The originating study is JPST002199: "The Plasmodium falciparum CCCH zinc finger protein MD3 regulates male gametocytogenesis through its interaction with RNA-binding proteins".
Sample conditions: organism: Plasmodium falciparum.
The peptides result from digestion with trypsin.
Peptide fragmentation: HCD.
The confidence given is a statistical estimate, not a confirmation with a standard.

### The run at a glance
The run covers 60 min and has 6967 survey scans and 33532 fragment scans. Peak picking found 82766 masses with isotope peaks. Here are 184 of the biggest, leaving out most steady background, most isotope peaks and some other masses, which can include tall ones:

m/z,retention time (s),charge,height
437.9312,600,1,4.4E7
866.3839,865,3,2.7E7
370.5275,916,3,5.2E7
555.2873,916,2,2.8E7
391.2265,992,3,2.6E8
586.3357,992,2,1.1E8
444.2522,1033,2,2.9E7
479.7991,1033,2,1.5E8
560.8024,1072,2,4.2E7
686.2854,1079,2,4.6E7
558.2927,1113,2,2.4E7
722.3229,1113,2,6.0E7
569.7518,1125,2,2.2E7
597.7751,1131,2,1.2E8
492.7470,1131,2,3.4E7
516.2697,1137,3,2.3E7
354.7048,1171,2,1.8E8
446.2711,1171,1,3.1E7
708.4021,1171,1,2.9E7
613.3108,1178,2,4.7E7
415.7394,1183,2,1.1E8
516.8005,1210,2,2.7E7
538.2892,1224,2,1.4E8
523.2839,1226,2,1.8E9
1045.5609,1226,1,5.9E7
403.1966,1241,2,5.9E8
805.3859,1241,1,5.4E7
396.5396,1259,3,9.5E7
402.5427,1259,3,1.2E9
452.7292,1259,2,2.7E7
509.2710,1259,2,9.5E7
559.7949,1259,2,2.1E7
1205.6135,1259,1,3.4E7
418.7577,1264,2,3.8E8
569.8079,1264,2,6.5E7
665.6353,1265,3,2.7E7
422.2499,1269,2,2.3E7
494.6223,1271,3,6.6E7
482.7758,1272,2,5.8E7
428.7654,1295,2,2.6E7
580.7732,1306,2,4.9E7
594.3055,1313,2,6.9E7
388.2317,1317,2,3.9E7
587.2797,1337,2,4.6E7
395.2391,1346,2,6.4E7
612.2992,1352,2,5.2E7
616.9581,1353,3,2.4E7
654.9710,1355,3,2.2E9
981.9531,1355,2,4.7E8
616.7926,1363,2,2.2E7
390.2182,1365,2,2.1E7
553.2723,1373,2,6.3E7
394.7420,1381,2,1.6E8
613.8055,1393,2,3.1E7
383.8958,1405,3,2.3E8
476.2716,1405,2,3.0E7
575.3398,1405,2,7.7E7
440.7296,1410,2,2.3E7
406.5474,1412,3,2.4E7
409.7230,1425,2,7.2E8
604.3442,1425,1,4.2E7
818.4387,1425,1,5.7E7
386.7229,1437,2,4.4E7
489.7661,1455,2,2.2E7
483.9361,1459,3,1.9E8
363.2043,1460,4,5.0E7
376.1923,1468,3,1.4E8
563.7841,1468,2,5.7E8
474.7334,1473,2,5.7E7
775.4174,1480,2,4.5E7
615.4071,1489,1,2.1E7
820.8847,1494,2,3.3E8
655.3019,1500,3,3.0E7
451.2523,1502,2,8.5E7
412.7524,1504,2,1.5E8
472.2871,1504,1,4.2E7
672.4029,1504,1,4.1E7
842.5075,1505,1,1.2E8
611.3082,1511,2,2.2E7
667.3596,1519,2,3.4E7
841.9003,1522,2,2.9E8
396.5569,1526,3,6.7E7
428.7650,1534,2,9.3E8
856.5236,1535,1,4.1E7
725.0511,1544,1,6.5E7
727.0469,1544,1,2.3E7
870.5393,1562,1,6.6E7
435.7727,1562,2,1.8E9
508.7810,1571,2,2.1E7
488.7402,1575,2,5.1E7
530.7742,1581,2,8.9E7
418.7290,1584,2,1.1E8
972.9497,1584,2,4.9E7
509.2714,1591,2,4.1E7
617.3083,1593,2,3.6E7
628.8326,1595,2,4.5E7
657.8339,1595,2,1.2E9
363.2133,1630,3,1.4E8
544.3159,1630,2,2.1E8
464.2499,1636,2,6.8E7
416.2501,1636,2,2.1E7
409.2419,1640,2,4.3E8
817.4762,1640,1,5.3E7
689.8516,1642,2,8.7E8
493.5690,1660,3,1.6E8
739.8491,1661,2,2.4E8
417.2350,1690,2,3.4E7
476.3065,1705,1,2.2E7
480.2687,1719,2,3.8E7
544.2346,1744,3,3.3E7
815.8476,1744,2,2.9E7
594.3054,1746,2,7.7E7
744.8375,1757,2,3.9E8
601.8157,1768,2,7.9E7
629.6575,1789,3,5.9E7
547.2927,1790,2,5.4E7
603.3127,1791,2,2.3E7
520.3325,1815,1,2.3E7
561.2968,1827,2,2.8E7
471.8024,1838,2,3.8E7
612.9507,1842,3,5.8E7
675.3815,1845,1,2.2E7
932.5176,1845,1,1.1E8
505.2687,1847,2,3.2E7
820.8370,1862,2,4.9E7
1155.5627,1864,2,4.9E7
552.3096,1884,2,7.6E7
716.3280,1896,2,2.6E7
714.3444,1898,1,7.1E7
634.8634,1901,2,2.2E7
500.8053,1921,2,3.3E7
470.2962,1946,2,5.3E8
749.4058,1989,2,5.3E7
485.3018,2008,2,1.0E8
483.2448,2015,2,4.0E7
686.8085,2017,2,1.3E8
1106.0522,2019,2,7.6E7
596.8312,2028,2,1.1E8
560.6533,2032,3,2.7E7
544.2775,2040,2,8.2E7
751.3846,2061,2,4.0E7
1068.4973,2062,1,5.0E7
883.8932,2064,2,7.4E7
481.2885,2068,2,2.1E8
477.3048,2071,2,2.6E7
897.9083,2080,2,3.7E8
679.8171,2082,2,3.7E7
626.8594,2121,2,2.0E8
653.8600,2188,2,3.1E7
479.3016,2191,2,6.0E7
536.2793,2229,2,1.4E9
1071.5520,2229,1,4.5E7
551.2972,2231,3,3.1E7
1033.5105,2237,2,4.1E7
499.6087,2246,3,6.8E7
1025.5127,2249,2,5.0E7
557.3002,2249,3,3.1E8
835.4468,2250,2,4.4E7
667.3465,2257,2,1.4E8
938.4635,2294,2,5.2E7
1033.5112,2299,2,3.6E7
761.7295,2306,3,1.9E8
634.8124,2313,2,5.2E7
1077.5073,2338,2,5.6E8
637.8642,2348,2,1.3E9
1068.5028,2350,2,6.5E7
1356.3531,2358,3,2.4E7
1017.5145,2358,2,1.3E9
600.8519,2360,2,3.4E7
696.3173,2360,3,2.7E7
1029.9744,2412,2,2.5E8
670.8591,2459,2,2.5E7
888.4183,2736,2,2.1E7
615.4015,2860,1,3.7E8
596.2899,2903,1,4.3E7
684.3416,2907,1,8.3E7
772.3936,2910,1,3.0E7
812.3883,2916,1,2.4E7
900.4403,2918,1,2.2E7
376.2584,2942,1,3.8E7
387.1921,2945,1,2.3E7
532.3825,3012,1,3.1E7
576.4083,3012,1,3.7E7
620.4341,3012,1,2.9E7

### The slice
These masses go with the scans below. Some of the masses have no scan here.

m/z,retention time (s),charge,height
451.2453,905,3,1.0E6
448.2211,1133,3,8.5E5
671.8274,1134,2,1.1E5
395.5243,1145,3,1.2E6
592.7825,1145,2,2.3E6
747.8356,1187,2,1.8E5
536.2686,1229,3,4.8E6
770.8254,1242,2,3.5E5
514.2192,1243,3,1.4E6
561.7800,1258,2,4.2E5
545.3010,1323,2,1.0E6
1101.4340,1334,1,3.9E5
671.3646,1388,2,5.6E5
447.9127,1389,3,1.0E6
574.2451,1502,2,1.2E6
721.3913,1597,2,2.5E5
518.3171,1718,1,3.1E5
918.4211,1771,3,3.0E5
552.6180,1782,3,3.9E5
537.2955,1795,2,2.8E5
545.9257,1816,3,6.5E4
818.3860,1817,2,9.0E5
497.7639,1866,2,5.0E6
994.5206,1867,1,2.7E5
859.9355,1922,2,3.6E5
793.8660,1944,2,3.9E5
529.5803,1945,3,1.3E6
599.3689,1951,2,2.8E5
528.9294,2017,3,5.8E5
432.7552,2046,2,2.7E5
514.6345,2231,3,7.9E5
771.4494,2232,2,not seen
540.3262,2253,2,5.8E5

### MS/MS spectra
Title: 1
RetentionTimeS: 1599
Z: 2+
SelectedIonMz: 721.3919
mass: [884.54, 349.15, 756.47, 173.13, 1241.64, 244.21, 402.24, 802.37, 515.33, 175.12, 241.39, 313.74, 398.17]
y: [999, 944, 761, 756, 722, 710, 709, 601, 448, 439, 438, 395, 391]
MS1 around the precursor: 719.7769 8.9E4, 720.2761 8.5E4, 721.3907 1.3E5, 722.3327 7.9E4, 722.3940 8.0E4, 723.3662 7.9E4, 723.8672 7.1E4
Marked peaks:
- 173.13: a2
- 175.12: y1
- 402.24: y3
- 515.33: y4
- 756.47: y6
- 884.54: y7
- 1241.64: y10
Match: SINNEQQIILNR [confident, 99%]

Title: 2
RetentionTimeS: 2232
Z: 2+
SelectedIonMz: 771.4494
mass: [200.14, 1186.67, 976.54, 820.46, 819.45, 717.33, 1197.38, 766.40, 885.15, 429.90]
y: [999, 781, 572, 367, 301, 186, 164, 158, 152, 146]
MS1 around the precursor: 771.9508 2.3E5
Marked peaks:
- 200.14: a2
- 766.40: y6
- 976.54: y8
- 1186.67: y10
Match: NIKPLPLTFEEIK [fairly confident, 90%]

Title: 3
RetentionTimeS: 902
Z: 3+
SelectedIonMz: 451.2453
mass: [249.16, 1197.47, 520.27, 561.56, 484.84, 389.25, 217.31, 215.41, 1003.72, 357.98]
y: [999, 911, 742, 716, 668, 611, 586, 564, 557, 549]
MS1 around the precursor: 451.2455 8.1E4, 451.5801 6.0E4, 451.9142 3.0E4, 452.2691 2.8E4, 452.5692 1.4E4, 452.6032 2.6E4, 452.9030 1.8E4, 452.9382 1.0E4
Marked peaks:
- 389.25: y3
- 520.27: b4
Match: KYIDTQDVNKK [tentative, 60%]

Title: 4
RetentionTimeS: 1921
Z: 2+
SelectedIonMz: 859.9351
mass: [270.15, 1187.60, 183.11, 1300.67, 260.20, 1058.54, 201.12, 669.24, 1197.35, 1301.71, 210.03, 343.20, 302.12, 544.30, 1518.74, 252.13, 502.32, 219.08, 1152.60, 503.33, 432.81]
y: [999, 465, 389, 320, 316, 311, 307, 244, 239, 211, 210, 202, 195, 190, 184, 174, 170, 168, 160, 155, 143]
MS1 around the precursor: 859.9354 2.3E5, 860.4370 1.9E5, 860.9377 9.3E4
Marked peaks:
- 183.11: b2-18
- 201.12: b2
- 219.08: int SM
- 260.20: y2
- 270.15: b3-18
- 502.32: y4
- 1058.54: y9
- 1187.60: y10
- 1300.67: y11
- 1518.74: y13
Match: VTSMLENNDNVEIIK [fairly confident, 90%]

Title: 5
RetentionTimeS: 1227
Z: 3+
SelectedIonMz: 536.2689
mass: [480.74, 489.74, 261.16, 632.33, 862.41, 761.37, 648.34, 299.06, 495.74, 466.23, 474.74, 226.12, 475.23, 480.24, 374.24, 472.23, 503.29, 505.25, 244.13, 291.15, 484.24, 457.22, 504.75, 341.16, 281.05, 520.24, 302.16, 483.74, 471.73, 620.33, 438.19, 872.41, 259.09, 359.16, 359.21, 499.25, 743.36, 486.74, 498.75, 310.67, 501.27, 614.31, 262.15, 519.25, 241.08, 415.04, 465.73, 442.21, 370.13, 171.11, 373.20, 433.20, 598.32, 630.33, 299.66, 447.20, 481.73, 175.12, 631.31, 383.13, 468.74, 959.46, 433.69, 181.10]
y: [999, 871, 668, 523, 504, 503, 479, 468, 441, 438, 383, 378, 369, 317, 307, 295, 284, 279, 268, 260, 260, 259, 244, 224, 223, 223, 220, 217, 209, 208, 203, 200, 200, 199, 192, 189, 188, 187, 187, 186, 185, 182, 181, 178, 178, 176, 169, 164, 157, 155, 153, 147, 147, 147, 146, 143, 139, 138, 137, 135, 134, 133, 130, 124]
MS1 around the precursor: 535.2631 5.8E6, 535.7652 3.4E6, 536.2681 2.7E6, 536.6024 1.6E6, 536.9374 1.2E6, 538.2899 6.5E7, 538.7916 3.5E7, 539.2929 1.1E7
Marked peaks:
- 244.13: y2-17
- 261.16: y2
- 373.20: b6^2
- 374.24: y3
- 471.73: y8-17^2
- 480.24: y8^2
- 484.24: b4-17
- 501.27: b4
- 503.29: y4
- 520.24: int KEDF
- 614.31: y5-18
- 630.33: b5-18
- 631.31: b5-17
- 632.33: y5
- 648.34: b5
- 743.36: y6-18
- 761.37: y6
- 862.41: y7
- 959.46: y8
Match: KKEDFPTEEELNK [confident, 99%]

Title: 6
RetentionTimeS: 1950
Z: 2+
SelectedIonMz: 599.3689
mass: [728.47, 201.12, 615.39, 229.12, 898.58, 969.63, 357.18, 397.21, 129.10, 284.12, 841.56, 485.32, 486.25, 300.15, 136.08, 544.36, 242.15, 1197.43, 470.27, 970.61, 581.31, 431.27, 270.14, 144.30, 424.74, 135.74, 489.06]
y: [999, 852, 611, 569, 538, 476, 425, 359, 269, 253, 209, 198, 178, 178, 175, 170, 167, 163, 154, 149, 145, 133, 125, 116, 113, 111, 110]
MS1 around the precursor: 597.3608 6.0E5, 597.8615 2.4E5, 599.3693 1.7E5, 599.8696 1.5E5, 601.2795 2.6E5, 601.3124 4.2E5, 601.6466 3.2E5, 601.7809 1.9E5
Marked peaks:
- 129.10: y1-18
- 201.12: a2
- 229.12: b2
- 242.15: int IQ
- 300.15: b3
- 357.18: b4
- 431.27: y3
- 470.27: b5
- 485.32: y9^2
- 544.36: y4
- 615.39: y5
- 728.47: y6
- 841.56: y7
- 898.58: y8
- 969.63: y9
Match: DLAGIIAIQRK [confident, 99%]

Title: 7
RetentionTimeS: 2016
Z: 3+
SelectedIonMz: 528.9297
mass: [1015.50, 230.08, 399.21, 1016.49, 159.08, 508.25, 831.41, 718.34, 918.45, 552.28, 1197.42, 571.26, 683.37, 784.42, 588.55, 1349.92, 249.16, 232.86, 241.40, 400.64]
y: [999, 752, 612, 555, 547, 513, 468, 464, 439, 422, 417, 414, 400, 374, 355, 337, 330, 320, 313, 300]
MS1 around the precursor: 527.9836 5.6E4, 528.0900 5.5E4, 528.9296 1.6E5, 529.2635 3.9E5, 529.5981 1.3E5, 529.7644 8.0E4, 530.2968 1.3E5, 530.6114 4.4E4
Marked peaks:
- 230.08: int ND
- 399.21: y3
- 508.25: y9^2
- 552.28: b5-18
- 571.26: y5
- 831.41: y7
- 918.45: y8
- 1015.50: y9
Match: INDNLPSLFGDHSR [fairly confident, 90%]

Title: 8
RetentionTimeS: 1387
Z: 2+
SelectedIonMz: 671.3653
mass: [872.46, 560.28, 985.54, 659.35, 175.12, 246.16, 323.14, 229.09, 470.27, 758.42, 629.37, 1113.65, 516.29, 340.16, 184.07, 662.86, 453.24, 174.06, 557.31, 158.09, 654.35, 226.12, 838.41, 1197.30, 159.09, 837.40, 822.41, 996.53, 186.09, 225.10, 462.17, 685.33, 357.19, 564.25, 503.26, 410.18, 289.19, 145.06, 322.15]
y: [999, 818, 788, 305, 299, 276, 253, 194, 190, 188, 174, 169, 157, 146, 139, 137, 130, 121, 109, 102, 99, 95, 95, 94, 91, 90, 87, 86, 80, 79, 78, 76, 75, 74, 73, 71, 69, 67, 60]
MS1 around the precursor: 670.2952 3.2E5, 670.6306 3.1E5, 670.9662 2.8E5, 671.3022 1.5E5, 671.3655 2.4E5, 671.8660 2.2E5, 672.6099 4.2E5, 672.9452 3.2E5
Marked peaks:
- 158.09: y1-17
- 175.12: y1
- 229.09: b2
- 340.16: b3-17
- 357.19: b3
- 453.24: b4-17
- 470.27: b4
- 516.29: y4
- 629.37: y5
- 662.86: prec-17^2
- 758.42: y6
- 872.46: y7
- 985.54: y8
- 1113.65: y9
Match: NNKLNELNNLR [confident, 99%]

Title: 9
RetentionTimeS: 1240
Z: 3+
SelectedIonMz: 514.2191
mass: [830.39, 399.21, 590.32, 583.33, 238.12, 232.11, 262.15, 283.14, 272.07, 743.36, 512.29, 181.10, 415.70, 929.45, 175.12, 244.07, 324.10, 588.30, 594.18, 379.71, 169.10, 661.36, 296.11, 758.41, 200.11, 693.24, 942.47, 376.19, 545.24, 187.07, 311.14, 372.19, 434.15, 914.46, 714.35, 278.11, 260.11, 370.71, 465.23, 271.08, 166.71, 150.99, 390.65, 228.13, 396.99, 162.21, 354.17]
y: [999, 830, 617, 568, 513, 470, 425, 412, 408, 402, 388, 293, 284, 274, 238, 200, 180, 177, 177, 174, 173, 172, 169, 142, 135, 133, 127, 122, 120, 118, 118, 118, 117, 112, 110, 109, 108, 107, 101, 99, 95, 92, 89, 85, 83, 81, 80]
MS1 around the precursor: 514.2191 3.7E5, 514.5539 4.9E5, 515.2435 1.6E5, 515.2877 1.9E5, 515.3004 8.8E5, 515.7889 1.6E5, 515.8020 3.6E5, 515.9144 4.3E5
Marked peaks:
- 175.12: y1
- 200.11: y3^2
- 232.11: int C[Carbamidomethyl]V-28
- 260.11: int C[Carbamidomethyl]V
- 262.15: y2
- 271.08: b2-18
- 272.07: b2-17
- 296.11: int C[Carbamidomethyl]Y-28
- 324.10: int C[Carbamidomethyl]Y
- 372.19: y6^2
- 399.21: y3
- 415.70: y7^2
- 434.15: b3-18
- 465.23: y8^2
- 512.29: y4
- 545.24: y9^2
- 583.33: y5
- 594.18: b4-18
- 693.24: b5-18
- 743.36: y6
- 830.39: y7
- 929.45: y8
Match: QC[Carbamidomethyl]YC[Carbamidomethyl]VSC[Carbamidomethyl]AIHSR [confident, 99%]

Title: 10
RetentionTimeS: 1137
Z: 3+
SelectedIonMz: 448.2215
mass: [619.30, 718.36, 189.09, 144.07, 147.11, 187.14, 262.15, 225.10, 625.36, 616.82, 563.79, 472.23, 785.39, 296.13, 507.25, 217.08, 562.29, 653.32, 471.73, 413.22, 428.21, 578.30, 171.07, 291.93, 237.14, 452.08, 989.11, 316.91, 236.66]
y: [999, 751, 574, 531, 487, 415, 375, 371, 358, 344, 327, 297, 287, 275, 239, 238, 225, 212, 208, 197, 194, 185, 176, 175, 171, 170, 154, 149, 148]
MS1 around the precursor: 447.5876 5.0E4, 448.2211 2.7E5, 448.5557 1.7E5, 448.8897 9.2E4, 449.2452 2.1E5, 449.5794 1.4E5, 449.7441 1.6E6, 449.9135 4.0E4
Marked peaks:
- 189.09: a2
- 217.08: b2
- 225.10: int SH
- 262.15: y2
- 296.13: int ASH
- 428.21: y7^2
- 471.73: y8^2
- 507.25: y9^2
- 563.79: y10^2
- 619.30: y5
- 718.36: y6
Match: DTLASHVGHYSR [confident, 99%]

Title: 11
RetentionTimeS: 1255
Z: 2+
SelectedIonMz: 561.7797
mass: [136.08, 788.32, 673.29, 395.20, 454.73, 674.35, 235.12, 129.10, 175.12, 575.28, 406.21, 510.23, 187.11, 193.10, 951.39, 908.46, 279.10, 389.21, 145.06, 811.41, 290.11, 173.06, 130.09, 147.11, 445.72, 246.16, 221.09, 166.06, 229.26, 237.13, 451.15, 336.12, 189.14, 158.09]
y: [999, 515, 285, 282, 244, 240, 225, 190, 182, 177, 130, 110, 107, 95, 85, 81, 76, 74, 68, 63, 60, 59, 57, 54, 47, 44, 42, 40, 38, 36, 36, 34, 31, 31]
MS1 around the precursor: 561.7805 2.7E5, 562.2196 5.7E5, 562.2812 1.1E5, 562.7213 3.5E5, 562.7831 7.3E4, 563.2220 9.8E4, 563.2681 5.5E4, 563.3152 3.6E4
Marked peaks:
- 158.09: y1-17
- 175.12: y1
- 187.11: a2
- 389.21: y3
- 406.21: y7^2
- 445.72: y8-18^2
- 454.73: y8^2
- 575.28: y5
- 674.35: y6
- 811.41: y7
- 908.46: y8
Match: DVPHVADVDR [confident, 99%]

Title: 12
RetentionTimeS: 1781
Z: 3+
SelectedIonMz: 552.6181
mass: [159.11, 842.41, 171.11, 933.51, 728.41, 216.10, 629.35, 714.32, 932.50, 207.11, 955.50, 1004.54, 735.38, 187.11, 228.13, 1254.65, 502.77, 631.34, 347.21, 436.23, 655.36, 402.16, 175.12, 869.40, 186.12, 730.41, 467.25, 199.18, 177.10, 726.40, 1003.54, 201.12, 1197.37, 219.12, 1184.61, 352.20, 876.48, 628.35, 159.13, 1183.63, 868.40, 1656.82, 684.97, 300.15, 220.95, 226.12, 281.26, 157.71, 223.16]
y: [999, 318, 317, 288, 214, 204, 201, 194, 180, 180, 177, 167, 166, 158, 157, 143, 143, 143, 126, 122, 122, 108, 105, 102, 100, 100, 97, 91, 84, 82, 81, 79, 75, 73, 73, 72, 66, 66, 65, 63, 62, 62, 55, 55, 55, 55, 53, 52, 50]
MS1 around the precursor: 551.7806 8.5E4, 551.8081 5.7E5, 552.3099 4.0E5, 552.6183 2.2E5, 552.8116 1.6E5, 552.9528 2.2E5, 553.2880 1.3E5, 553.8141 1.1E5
Marked peaks:
- 159.11: a2
- 175.12: y1
- 187.11: b2
- 300.15: int ADL
- 402.16: int SQAD
- 436.23: y3
- 714.32: y5
- 735.38: y12^2
- 842.41: y6
- 955.50: y7
- 1183.63: y9
- 1254.65: y10
Match: SVSQADLIKYDNFR [confident, 99%]
Probably mixed in: VAGFVTHLMK, charge 2, m/z 551.81; its peaks: b2 171.11, b3 228.13, y5 629.35, y6 728.41, y8 932.50, y9 1003.54

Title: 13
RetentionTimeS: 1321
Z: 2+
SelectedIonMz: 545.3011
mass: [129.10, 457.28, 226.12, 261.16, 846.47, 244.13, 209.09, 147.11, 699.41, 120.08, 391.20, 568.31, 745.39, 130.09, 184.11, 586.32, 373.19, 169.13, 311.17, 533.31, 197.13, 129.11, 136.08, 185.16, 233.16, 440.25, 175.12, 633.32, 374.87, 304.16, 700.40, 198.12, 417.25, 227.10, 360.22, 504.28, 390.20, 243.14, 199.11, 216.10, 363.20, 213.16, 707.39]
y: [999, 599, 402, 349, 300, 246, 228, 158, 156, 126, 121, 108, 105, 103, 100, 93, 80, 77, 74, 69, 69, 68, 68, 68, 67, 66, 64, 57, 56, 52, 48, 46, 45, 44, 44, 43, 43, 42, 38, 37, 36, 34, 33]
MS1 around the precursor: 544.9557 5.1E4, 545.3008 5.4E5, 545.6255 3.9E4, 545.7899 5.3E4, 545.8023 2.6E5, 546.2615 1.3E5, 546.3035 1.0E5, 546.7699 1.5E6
Marked peaks:
- 120.08: immonium F
- 129.10: y1-18
- 130.09: y1-17
- 147.11: y1
- 169.13: int PV-28
- 197.13: int PV
- 226.12: b2-18
- 227.10: b2-17
- 244.13: b2
- 261.16: y2
- 311.17: int PVN
- 360.22: y3
- 363.20: a3
- 373.19: b3-18
- 391.20: b3
- 440.25: y4-17
- 457.28: y4
- 504.28: b4
- 568.31: y5-18
- 586.32: y5
- 633.32: b5
- 699.41: y6
- 846.47: y7
Match: DKFLEPVNK [confident, 99%]

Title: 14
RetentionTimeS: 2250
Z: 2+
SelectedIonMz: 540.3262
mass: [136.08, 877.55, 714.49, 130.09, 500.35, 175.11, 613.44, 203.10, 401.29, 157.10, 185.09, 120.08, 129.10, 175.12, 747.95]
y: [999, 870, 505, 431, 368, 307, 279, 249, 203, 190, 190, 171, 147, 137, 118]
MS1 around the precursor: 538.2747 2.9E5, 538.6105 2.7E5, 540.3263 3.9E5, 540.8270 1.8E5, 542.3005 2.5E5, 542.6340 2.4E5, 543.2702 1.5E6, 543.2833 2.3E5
Marked peaks:
- 136.08: immonium Y
- 175.11: a2
- 185.09: b2-18
- 203.10: b2
- 401.29: y3
- 500.35: y4
- 613.44: y5
- 714.49: y6
- 877.55: y7
Match: TTYTLVLLR [confident, 99%]

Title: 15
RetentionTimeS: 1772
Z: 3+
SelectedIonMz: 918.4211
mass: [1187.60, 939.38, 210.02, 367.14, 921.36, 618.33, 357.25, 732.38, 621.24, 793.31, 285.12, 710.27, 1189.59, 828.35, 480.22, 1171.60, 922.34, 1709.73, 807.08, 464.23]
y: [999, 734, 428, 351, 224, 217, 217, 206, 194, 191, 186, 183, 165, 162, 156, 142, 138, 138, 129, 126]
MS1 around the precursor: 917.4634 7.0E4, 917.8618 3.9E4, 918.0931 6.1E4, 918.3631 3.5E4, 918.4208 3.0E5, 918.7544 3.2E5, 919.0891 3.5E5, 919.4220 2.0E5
Marked peaks:
- 357.25: y3
- 367.14: b3
- 480.22: b4
- 618.33: y5
- 710.27: b6
- 732.38: y6
- 793.31: b7-18
- 921.36: b8-18
- 922.34: b8-17
- 939.38: b8
- 1187.60: y10
Match: DNHIDDTQPVTNSEPMNINTC[Carbamidomethyl]PIK [fairly confident, 90%]

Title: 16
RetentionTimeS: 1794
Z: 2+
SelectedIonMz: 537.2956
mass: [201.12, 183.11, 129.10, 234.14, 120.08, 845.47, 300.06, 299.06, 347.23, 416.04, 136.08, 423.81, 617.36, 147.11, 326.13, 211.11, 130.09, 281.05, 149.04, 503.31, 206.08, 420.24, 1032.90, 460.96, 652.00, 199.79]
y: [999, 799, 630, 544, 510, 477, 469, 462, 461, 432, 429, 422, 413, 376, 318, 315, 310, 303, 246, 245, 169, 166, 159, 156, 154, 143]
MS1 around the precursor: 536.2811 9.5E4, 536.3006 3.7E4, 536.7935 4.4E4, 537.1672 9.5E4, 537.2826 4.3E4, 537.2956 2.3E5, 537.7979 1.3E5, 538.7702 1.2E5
Marked peaks:
- 129.10: y1-18
- 130.09: y1-17
- 147.11: y1
- 201.12: a2
- 211.11: b2-18
- 234.14: y2
- 326.13: b3-18
- 347.23: y3
- 503.31: y5
- 617.36: y6
- 845.47: y8
Match: EVDLNGVLSK [confident, 99%]

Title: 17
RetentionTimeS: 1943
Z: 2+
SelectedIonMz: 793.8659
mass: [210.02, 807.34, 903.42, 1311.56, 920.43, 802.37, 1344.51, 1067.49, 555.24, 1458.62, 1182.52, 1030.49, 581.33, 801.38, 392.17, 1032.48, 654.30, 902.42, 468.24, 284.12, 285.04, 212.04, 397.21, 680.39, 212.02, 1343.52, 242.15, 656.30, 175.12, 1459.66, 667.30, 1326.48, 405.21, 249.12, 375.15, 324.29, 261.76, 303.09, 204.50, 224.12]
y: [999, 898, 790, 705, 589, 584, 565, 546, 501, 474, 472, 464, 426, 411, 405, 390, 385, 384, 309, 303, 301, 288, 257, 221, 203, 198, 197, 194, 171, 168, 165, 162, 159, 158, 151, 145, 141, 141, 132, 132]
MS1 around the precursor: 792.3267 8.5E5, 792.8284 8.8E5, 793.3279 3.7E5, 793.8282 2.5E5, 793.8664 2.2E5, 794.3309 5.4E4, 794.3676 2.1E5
Marked peaks:
- 175.12: y1
- 405.21: b3
- 667.30: b5
- 807.34: y7
- 902.42: y8-18
- 920.43: y8
- 1067.49: y9
- 1182.52: y10
- 1311.56: y11
- 1458.62: y12
Match: KFEDFLGSMENNR [confident, 99%]

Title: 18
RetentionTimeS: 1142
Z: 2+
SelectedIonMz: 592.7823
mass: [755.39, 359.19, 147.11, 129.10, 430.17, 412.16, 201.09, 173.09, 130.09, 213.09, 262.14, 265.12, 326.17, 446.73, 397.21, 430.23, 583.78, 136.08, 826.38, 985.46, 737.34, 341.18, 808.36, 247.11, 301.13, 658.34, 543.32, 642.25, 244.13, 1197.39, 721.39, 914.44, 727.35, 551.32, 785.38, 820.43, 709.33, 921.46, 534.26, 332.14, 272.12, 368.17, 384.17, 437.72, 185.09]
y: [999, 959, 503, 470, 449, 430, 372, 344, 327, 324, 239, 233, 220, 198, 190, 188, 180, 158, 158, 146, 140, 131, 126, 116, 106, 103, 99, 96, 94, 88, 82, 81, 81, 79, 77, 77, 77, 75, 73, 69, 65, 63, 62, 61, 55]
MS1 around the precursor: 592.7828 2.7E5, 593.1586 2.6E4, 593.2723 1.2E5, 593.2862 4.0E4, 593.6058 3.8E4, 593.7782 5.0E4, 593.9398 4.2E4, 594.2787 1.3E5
Marked peaks:
- 129.10: y1-18
- 130.09: y1-17
- 136.08: immonium Y
- 147.11: y1
- 185.09: int PD-28
- 213.09: int PD
- 244.13: y2-18
- 262.14: y2
- 265.12: a2
- 301.13: int YH
- 326.17: int PDI
- 341.18: y3-18
- 359.19: y3
- 397.21: int PDIA
- 412.16: b3-18
- 430.17: b3
- 430.23: y4
- 437.72: y8-18^2
- 446.73: y8^2
- 543.32: y5
- 583.78: prec-18^2
- 642.25: b5
- 658.34: y6
- 737.34: b6-18
- 755.39: y7
- 808.36: b7-18
- 826.38: b7
Match: EYHPDIAPDK [confident, 99%]

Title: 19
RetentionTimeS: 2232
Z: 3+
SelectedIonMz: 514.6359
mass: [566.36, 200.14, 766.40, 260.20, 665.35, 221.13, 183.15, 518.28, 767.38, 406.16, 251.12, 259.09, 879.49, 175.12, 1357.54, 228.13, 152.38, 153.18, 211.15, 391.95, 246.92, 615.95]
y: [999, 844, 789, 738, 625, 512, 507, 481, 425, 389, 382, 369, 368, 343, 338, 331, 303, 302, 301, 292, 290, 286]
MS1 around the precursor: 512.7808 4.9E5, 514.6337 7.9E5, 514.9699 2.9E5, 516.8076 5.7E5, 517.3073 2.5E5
Marked peaks:
- 183.15: int PL-28
- 200.14: a2
- 211.15: int PL
- 228.13: b2
- 259.09: int EE
- 260.20: y2
- 406.16: int FEE
- 518.28: y4
- 566.36: b5
- 665.35: y5
- 766.40: y6
- 879.49: y7
Match: NIKPLPLTFEEIK [confident, 99%]

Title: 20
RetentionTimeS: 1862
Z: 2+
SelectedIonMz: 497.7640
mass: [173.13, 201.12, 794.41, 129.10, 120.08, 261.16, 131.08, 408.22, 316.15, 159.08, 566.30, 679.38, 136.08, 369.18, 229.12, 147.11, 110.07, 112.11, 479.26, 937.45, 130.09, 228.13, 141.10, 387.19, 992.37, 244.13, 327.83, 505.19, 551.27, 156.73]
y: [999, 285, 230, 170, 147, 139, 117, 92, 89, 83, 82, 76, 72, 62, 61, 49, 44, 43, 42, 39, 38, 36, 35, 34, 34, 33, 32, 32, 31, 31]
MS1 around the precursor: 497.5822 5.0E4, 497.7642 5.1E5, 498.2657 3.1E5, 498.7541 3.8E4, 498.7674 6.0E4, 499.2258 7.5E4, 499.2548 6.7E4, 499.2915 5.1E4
Marked peaks:
- 120.08: immonium F
- 129.10: y1-18
- 130.09: y1-17
- 131.08: int SA-28
- 147.11: y1
- 159.08: int SA
- 173.13: a2
- 201.12: b2
- 229.12: int LD
- 244.13: y2-17
- 261.16: y2
- 316.15: b3
- 387.19: int DLSA
- 408.22: y3
- 479.26: y4
- 566.30: y5
- 679.38: y6
- 794.41: y7
Match: SLDLSAFNK [confident, 99%]

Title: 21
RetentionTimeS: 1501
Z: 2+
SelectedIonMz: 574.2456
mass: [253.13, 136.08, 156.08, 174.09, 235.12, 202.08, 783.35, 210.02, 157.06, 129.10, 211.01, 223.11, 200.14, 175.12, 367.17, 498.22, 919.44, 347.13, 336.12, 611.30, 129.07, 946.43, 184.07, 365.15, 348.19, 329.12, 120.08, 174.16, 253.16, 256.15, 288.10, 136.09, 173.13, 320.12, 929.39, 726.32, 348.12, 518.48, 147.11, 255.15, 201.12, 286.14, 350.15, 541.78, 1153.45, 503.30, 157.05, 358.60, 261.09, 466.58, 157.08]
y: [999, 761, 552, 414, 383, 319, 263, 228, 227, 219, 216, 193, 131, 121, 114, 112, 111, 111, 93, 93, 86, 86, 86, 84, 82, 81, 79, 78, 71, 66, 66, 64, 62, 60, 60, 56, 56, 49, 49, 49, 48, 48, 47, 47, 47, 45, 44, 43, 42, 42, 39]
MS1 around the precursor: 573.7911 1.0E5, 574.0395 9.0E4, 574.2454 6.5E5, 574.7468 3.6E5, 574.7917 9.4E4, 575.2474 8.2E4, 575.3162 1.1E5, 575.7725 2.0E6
Marked peaks:
- 136.08: immonium Y
- 156.08: y1
- 174.09: a2
- 184.07: b2-18
- 202.08: b2
- 235.12: y2-18
- 253.13: y2
- 286.14: int GDL
- 336.12: int YGD
- 347.13: b3-18
- 348.12: b3-17
- 365.15: b3
- 367.17: y3
- 498.22: y4
- 611.30: y5
- 726.32: y6
- 783.35: y7
- 929.39: y8-17
Match: NSYGDLMNPH [confident, 99%]

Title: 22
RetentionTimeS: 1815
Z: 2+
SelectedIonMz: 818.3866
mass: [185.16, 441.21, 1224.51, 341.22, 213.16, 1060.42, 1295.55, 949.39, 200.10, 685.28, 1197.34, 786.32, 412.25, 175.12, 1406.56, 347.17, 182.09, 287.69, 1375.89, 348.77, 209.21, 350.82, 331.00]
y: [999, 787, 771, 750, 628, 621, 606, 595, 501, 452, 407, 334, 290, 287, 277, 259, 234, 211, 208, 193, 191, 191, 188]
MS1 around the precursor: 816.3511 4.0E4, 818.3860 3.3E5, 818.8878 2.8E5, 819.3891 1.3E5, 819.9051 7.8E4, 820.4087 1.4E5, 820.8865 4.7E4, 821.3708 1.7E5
Marked peaks:
- 185.16: a2
- 200.10: int QA
- 213.16: b2
- 341.22: b3
- 347.17: int QAF
- 412.25: b4
- 441.21: y4
- 685.28: y6
- 786.32: y7
- 949.39: y8
- 1060.42: y9-17
- 1224.51: y10
- 1295.55: y11
Match: LVQAFQYTDEHGEV [confident, 99%]

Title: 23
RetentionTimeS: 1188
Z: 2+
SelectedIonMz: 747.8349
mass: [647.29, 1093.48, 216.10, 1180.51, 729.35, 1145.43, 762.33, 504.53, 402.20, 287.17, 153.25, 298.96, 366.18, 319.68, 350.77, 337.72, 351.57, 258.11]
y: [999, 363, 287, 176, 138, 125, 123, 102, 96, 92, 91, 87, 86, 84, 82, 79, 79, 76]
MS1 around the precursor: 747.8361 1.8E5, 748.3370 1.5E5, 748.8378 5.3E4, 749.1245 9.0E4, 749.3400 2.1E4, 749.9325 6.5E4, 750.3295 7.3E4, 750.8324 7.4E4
Marked peaks:
- 216.10: b3
- 402.20: b5
- 647.29: y5
- 762.33: y6
- 1093.48: y9
- 1180.51: y10
Match: TGGVSPYADPNTC[Carbamidomethyl]R [fairly confident, 90%]

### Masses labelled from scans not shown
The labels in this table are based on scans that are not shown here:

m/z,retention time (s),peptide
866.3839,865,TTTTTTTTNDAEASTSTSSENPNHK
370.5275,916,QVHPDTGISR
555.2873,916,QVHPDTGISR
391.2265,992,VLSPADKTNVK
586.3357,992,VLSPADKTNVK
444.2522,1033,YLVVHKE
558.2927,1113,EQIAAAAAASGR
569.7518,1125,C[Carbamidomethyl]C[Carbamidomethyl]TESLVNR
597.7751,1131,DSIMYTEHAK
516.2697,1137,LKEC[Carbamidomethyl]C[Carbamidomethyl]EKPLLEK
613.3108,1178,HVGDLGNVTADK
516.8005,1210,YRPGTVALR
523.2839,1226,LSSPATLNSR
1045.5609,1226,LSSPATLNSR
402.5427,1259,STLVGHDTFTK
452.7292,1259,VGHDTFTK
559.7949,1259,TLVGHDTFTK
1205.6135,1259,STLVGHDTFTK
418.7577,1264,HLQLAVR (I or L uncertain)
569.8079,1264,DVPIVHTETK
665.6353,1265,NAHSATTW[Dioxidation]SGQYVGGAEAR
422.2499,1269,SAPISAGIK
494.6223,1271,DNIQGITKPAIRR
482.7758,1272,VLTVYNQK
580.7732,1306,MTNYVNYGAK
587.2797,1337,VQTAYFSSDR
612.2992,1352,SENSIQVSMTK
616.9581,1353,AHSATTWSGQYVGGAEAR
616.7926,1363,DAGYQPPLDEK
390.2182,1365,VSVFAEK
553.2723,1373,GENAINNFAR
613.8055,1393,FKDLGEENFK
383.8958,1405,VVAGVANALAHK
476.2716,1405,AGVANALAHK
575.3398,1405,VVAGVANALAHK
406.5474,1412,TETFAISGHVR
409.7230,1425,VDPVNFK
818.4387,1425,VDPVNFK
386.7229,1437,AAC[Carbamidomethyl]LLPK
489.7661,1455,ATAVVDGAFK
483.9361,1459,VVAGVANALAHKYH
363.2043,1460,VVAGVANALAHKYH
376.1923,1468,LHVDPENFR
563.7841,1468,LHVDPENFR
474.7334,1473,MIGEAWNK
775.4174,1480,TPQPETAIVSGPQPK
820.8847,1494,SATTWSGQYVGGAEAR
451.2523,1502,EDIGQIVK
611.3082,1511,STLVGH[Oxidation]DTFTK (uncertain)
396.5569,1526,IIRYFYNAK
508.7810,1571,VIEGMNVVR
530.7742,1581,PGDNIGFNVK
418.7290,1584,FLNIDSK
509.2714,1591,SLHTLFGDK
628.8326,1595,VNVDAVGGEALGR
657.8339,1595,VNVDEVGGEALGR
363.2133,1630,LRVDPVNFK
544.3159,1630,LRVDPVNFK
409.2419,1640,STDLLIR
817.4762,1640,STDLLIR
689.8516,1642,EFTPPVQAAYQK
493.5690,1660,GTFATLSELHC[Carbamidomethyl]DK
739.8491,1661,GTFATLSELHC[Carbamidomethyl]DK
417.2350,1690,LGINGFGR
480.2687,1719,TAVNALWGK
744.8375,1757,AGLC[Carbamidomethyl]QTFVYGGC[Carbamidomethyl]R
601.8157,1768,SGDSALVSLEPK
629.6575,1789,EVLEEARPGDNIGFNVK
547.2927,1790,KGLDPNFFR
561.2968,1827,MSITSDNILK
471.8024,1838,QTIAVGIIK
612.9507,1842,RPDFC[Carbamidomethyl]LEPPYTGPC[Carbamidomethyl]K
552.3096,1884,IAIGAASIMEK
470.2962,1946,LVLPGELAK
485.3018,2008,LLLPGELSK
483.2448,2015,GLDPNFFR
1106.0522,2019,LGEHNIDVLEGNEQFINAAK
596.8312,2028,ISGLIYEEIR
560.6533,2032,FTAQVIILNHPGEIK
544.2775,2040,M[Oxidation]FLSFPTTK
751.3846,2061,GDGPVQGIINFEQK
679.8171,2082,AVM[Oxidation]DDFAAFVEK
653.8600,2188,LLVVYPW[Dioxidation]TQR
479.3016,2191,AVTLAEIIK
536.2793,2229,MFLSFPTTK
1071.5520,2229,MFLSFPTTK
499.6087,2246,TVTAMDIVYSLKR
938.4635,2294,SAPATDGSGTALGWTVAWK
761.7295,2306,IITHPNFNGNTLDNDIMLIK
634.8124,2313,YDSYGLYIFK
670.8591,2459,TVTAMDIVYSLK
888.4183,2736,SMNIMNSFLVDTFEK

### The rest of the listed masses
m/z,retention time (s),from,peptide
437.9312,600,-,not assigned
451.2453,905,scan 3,KYIDTQDVNKK (uncertain)
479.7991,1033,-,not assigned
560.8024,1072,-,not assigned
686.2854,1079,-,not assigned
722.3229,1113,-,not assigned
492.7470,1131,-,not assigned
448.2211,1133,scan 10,DTLASHVGHYSR
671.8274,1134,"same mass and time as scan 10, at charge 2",DTLASHVGHYSR
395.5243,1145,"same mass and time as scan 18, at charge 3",EYHPDIAPDK
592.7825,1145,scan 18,EYHPDIAPDK
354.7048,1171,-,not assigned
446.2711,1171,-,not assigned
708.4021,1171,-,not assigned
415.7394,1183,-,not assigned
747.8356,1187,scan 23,TGGVSPYADPNTC[Carbamidomethyl]R
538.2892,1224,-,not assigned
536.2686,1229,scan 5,KKEDFPTEEELNK
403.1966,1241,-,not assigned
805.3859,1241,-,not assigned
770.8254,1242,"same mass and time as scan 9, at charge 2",QC[Carbamidomethyl]YC[Carbamidomethyl]VSC[Carbamidomethyl]AIHSR
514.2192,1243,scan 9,QC[Carbamidomethyl]YC[Carbamidomethyl]VSC[Carbamidomethyl]AIHSR
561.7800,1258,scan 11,DVPHVADVDR
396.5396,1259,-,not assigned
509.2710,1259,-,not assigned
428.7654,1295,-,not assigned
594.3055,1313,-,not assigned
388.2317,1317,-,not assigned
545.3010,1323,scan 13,DKFLEPVNK
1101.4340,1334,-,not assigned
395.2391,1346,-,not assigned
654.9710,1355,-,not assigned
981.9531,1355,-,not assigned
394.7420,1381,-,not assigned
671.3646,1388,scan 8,NNKLNELNNLR
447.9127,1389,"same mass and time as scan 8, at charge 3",NNKLNELNNLR
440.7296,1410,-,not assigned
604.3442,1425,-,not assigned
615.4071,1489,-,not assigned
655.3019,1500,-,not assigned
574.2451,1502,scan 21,NSYGDLMNPH
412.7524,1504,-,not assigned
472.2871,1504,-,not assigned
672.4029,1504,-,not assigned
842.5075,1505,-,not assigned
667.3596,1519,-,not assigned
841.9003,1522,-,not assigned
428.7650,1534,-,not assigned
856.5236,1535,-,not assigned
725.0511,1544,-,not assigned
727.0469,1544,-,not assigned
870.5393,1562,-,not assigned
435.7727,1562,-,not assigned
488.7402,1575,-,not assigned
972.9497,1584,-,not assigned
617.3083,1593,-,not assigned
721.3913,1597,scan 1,SINNEQQIILNR
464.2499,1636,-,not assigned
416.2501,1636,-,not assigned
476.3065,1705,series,"likely a PEG-type polymer or detergent, one of a series with steps of C2H4O"
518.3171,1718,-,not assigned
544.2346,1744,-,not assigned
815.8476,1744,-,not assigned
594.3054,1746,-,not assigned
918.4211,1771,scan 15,DNHIDDTQPVTNSEPMNINTC[Carbamidomethyl]PIK
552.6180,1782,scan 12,SVSQADLIKYDNFR
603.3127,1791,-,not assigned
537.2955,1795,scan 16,EVDLNGVLSK
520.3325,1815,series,"likely a PEG-type polymer or detergent, one of a series with steps of C2H4O"
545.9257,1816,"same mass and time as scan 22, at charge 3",LVQAFQYTDEHGEV
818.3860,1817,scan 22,LVQAFQYTDEHGEV
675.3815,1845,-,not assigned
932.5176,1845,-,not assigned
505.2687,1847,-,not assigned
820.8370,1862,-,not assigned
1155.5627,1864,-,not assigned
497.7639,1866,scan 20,SLDLSAFNK
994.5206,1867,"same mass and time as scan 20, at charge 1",SLDLSAFNK
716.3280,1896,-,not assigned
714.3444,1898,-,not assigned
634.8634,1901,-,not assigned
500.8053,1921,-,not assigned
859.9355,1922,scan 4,VTSMLENNDNVEIIK
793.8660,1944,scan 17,KFEDFLGSMENNR
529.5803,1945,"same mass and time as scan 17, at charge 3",KFEDFLGSMENNR
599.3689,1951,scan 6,DLAGIIAIQRK
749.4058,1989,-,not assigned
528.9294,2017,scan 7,INDNLPSLFGDHSR
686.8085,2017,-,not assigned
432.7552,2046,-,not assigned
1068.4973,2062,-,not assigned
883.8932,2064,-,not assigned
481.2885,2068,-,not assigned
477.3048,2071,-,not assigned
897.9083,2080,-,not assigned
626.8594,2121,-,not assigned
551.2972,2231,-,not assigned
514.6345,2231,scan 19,NIKPLPLTFEEIK
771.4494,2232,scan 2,NIKPLPLTFEEIK
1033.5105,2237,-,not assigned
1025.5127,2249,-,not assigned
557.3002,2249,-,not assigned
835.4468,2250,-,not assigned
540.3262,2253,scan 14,TTYTLVLLR
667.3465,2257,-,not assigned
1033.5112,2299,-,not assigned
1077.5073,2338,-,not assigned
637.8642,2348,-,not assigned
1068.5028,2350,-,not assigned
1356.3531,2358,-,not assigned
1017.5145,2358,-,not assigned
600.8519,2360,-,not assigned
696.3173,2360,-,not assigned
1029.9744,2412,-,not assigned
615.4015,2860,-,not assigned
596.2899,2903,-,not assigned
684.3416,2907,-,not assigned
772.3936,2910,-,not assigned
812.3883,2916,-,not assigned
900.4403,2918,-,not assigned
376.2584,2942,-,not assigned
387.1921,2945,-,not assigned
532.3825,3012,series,"likely a PEG-type polymer or detergent, one of a series with steps of C2H4O"
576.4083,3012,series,"likely a PEG-type polymer or detergent, one of a series with steps of C2H4O"
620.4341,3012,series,"likely a PEG-type polymer or detergent, one of a series with steps of C2H4O"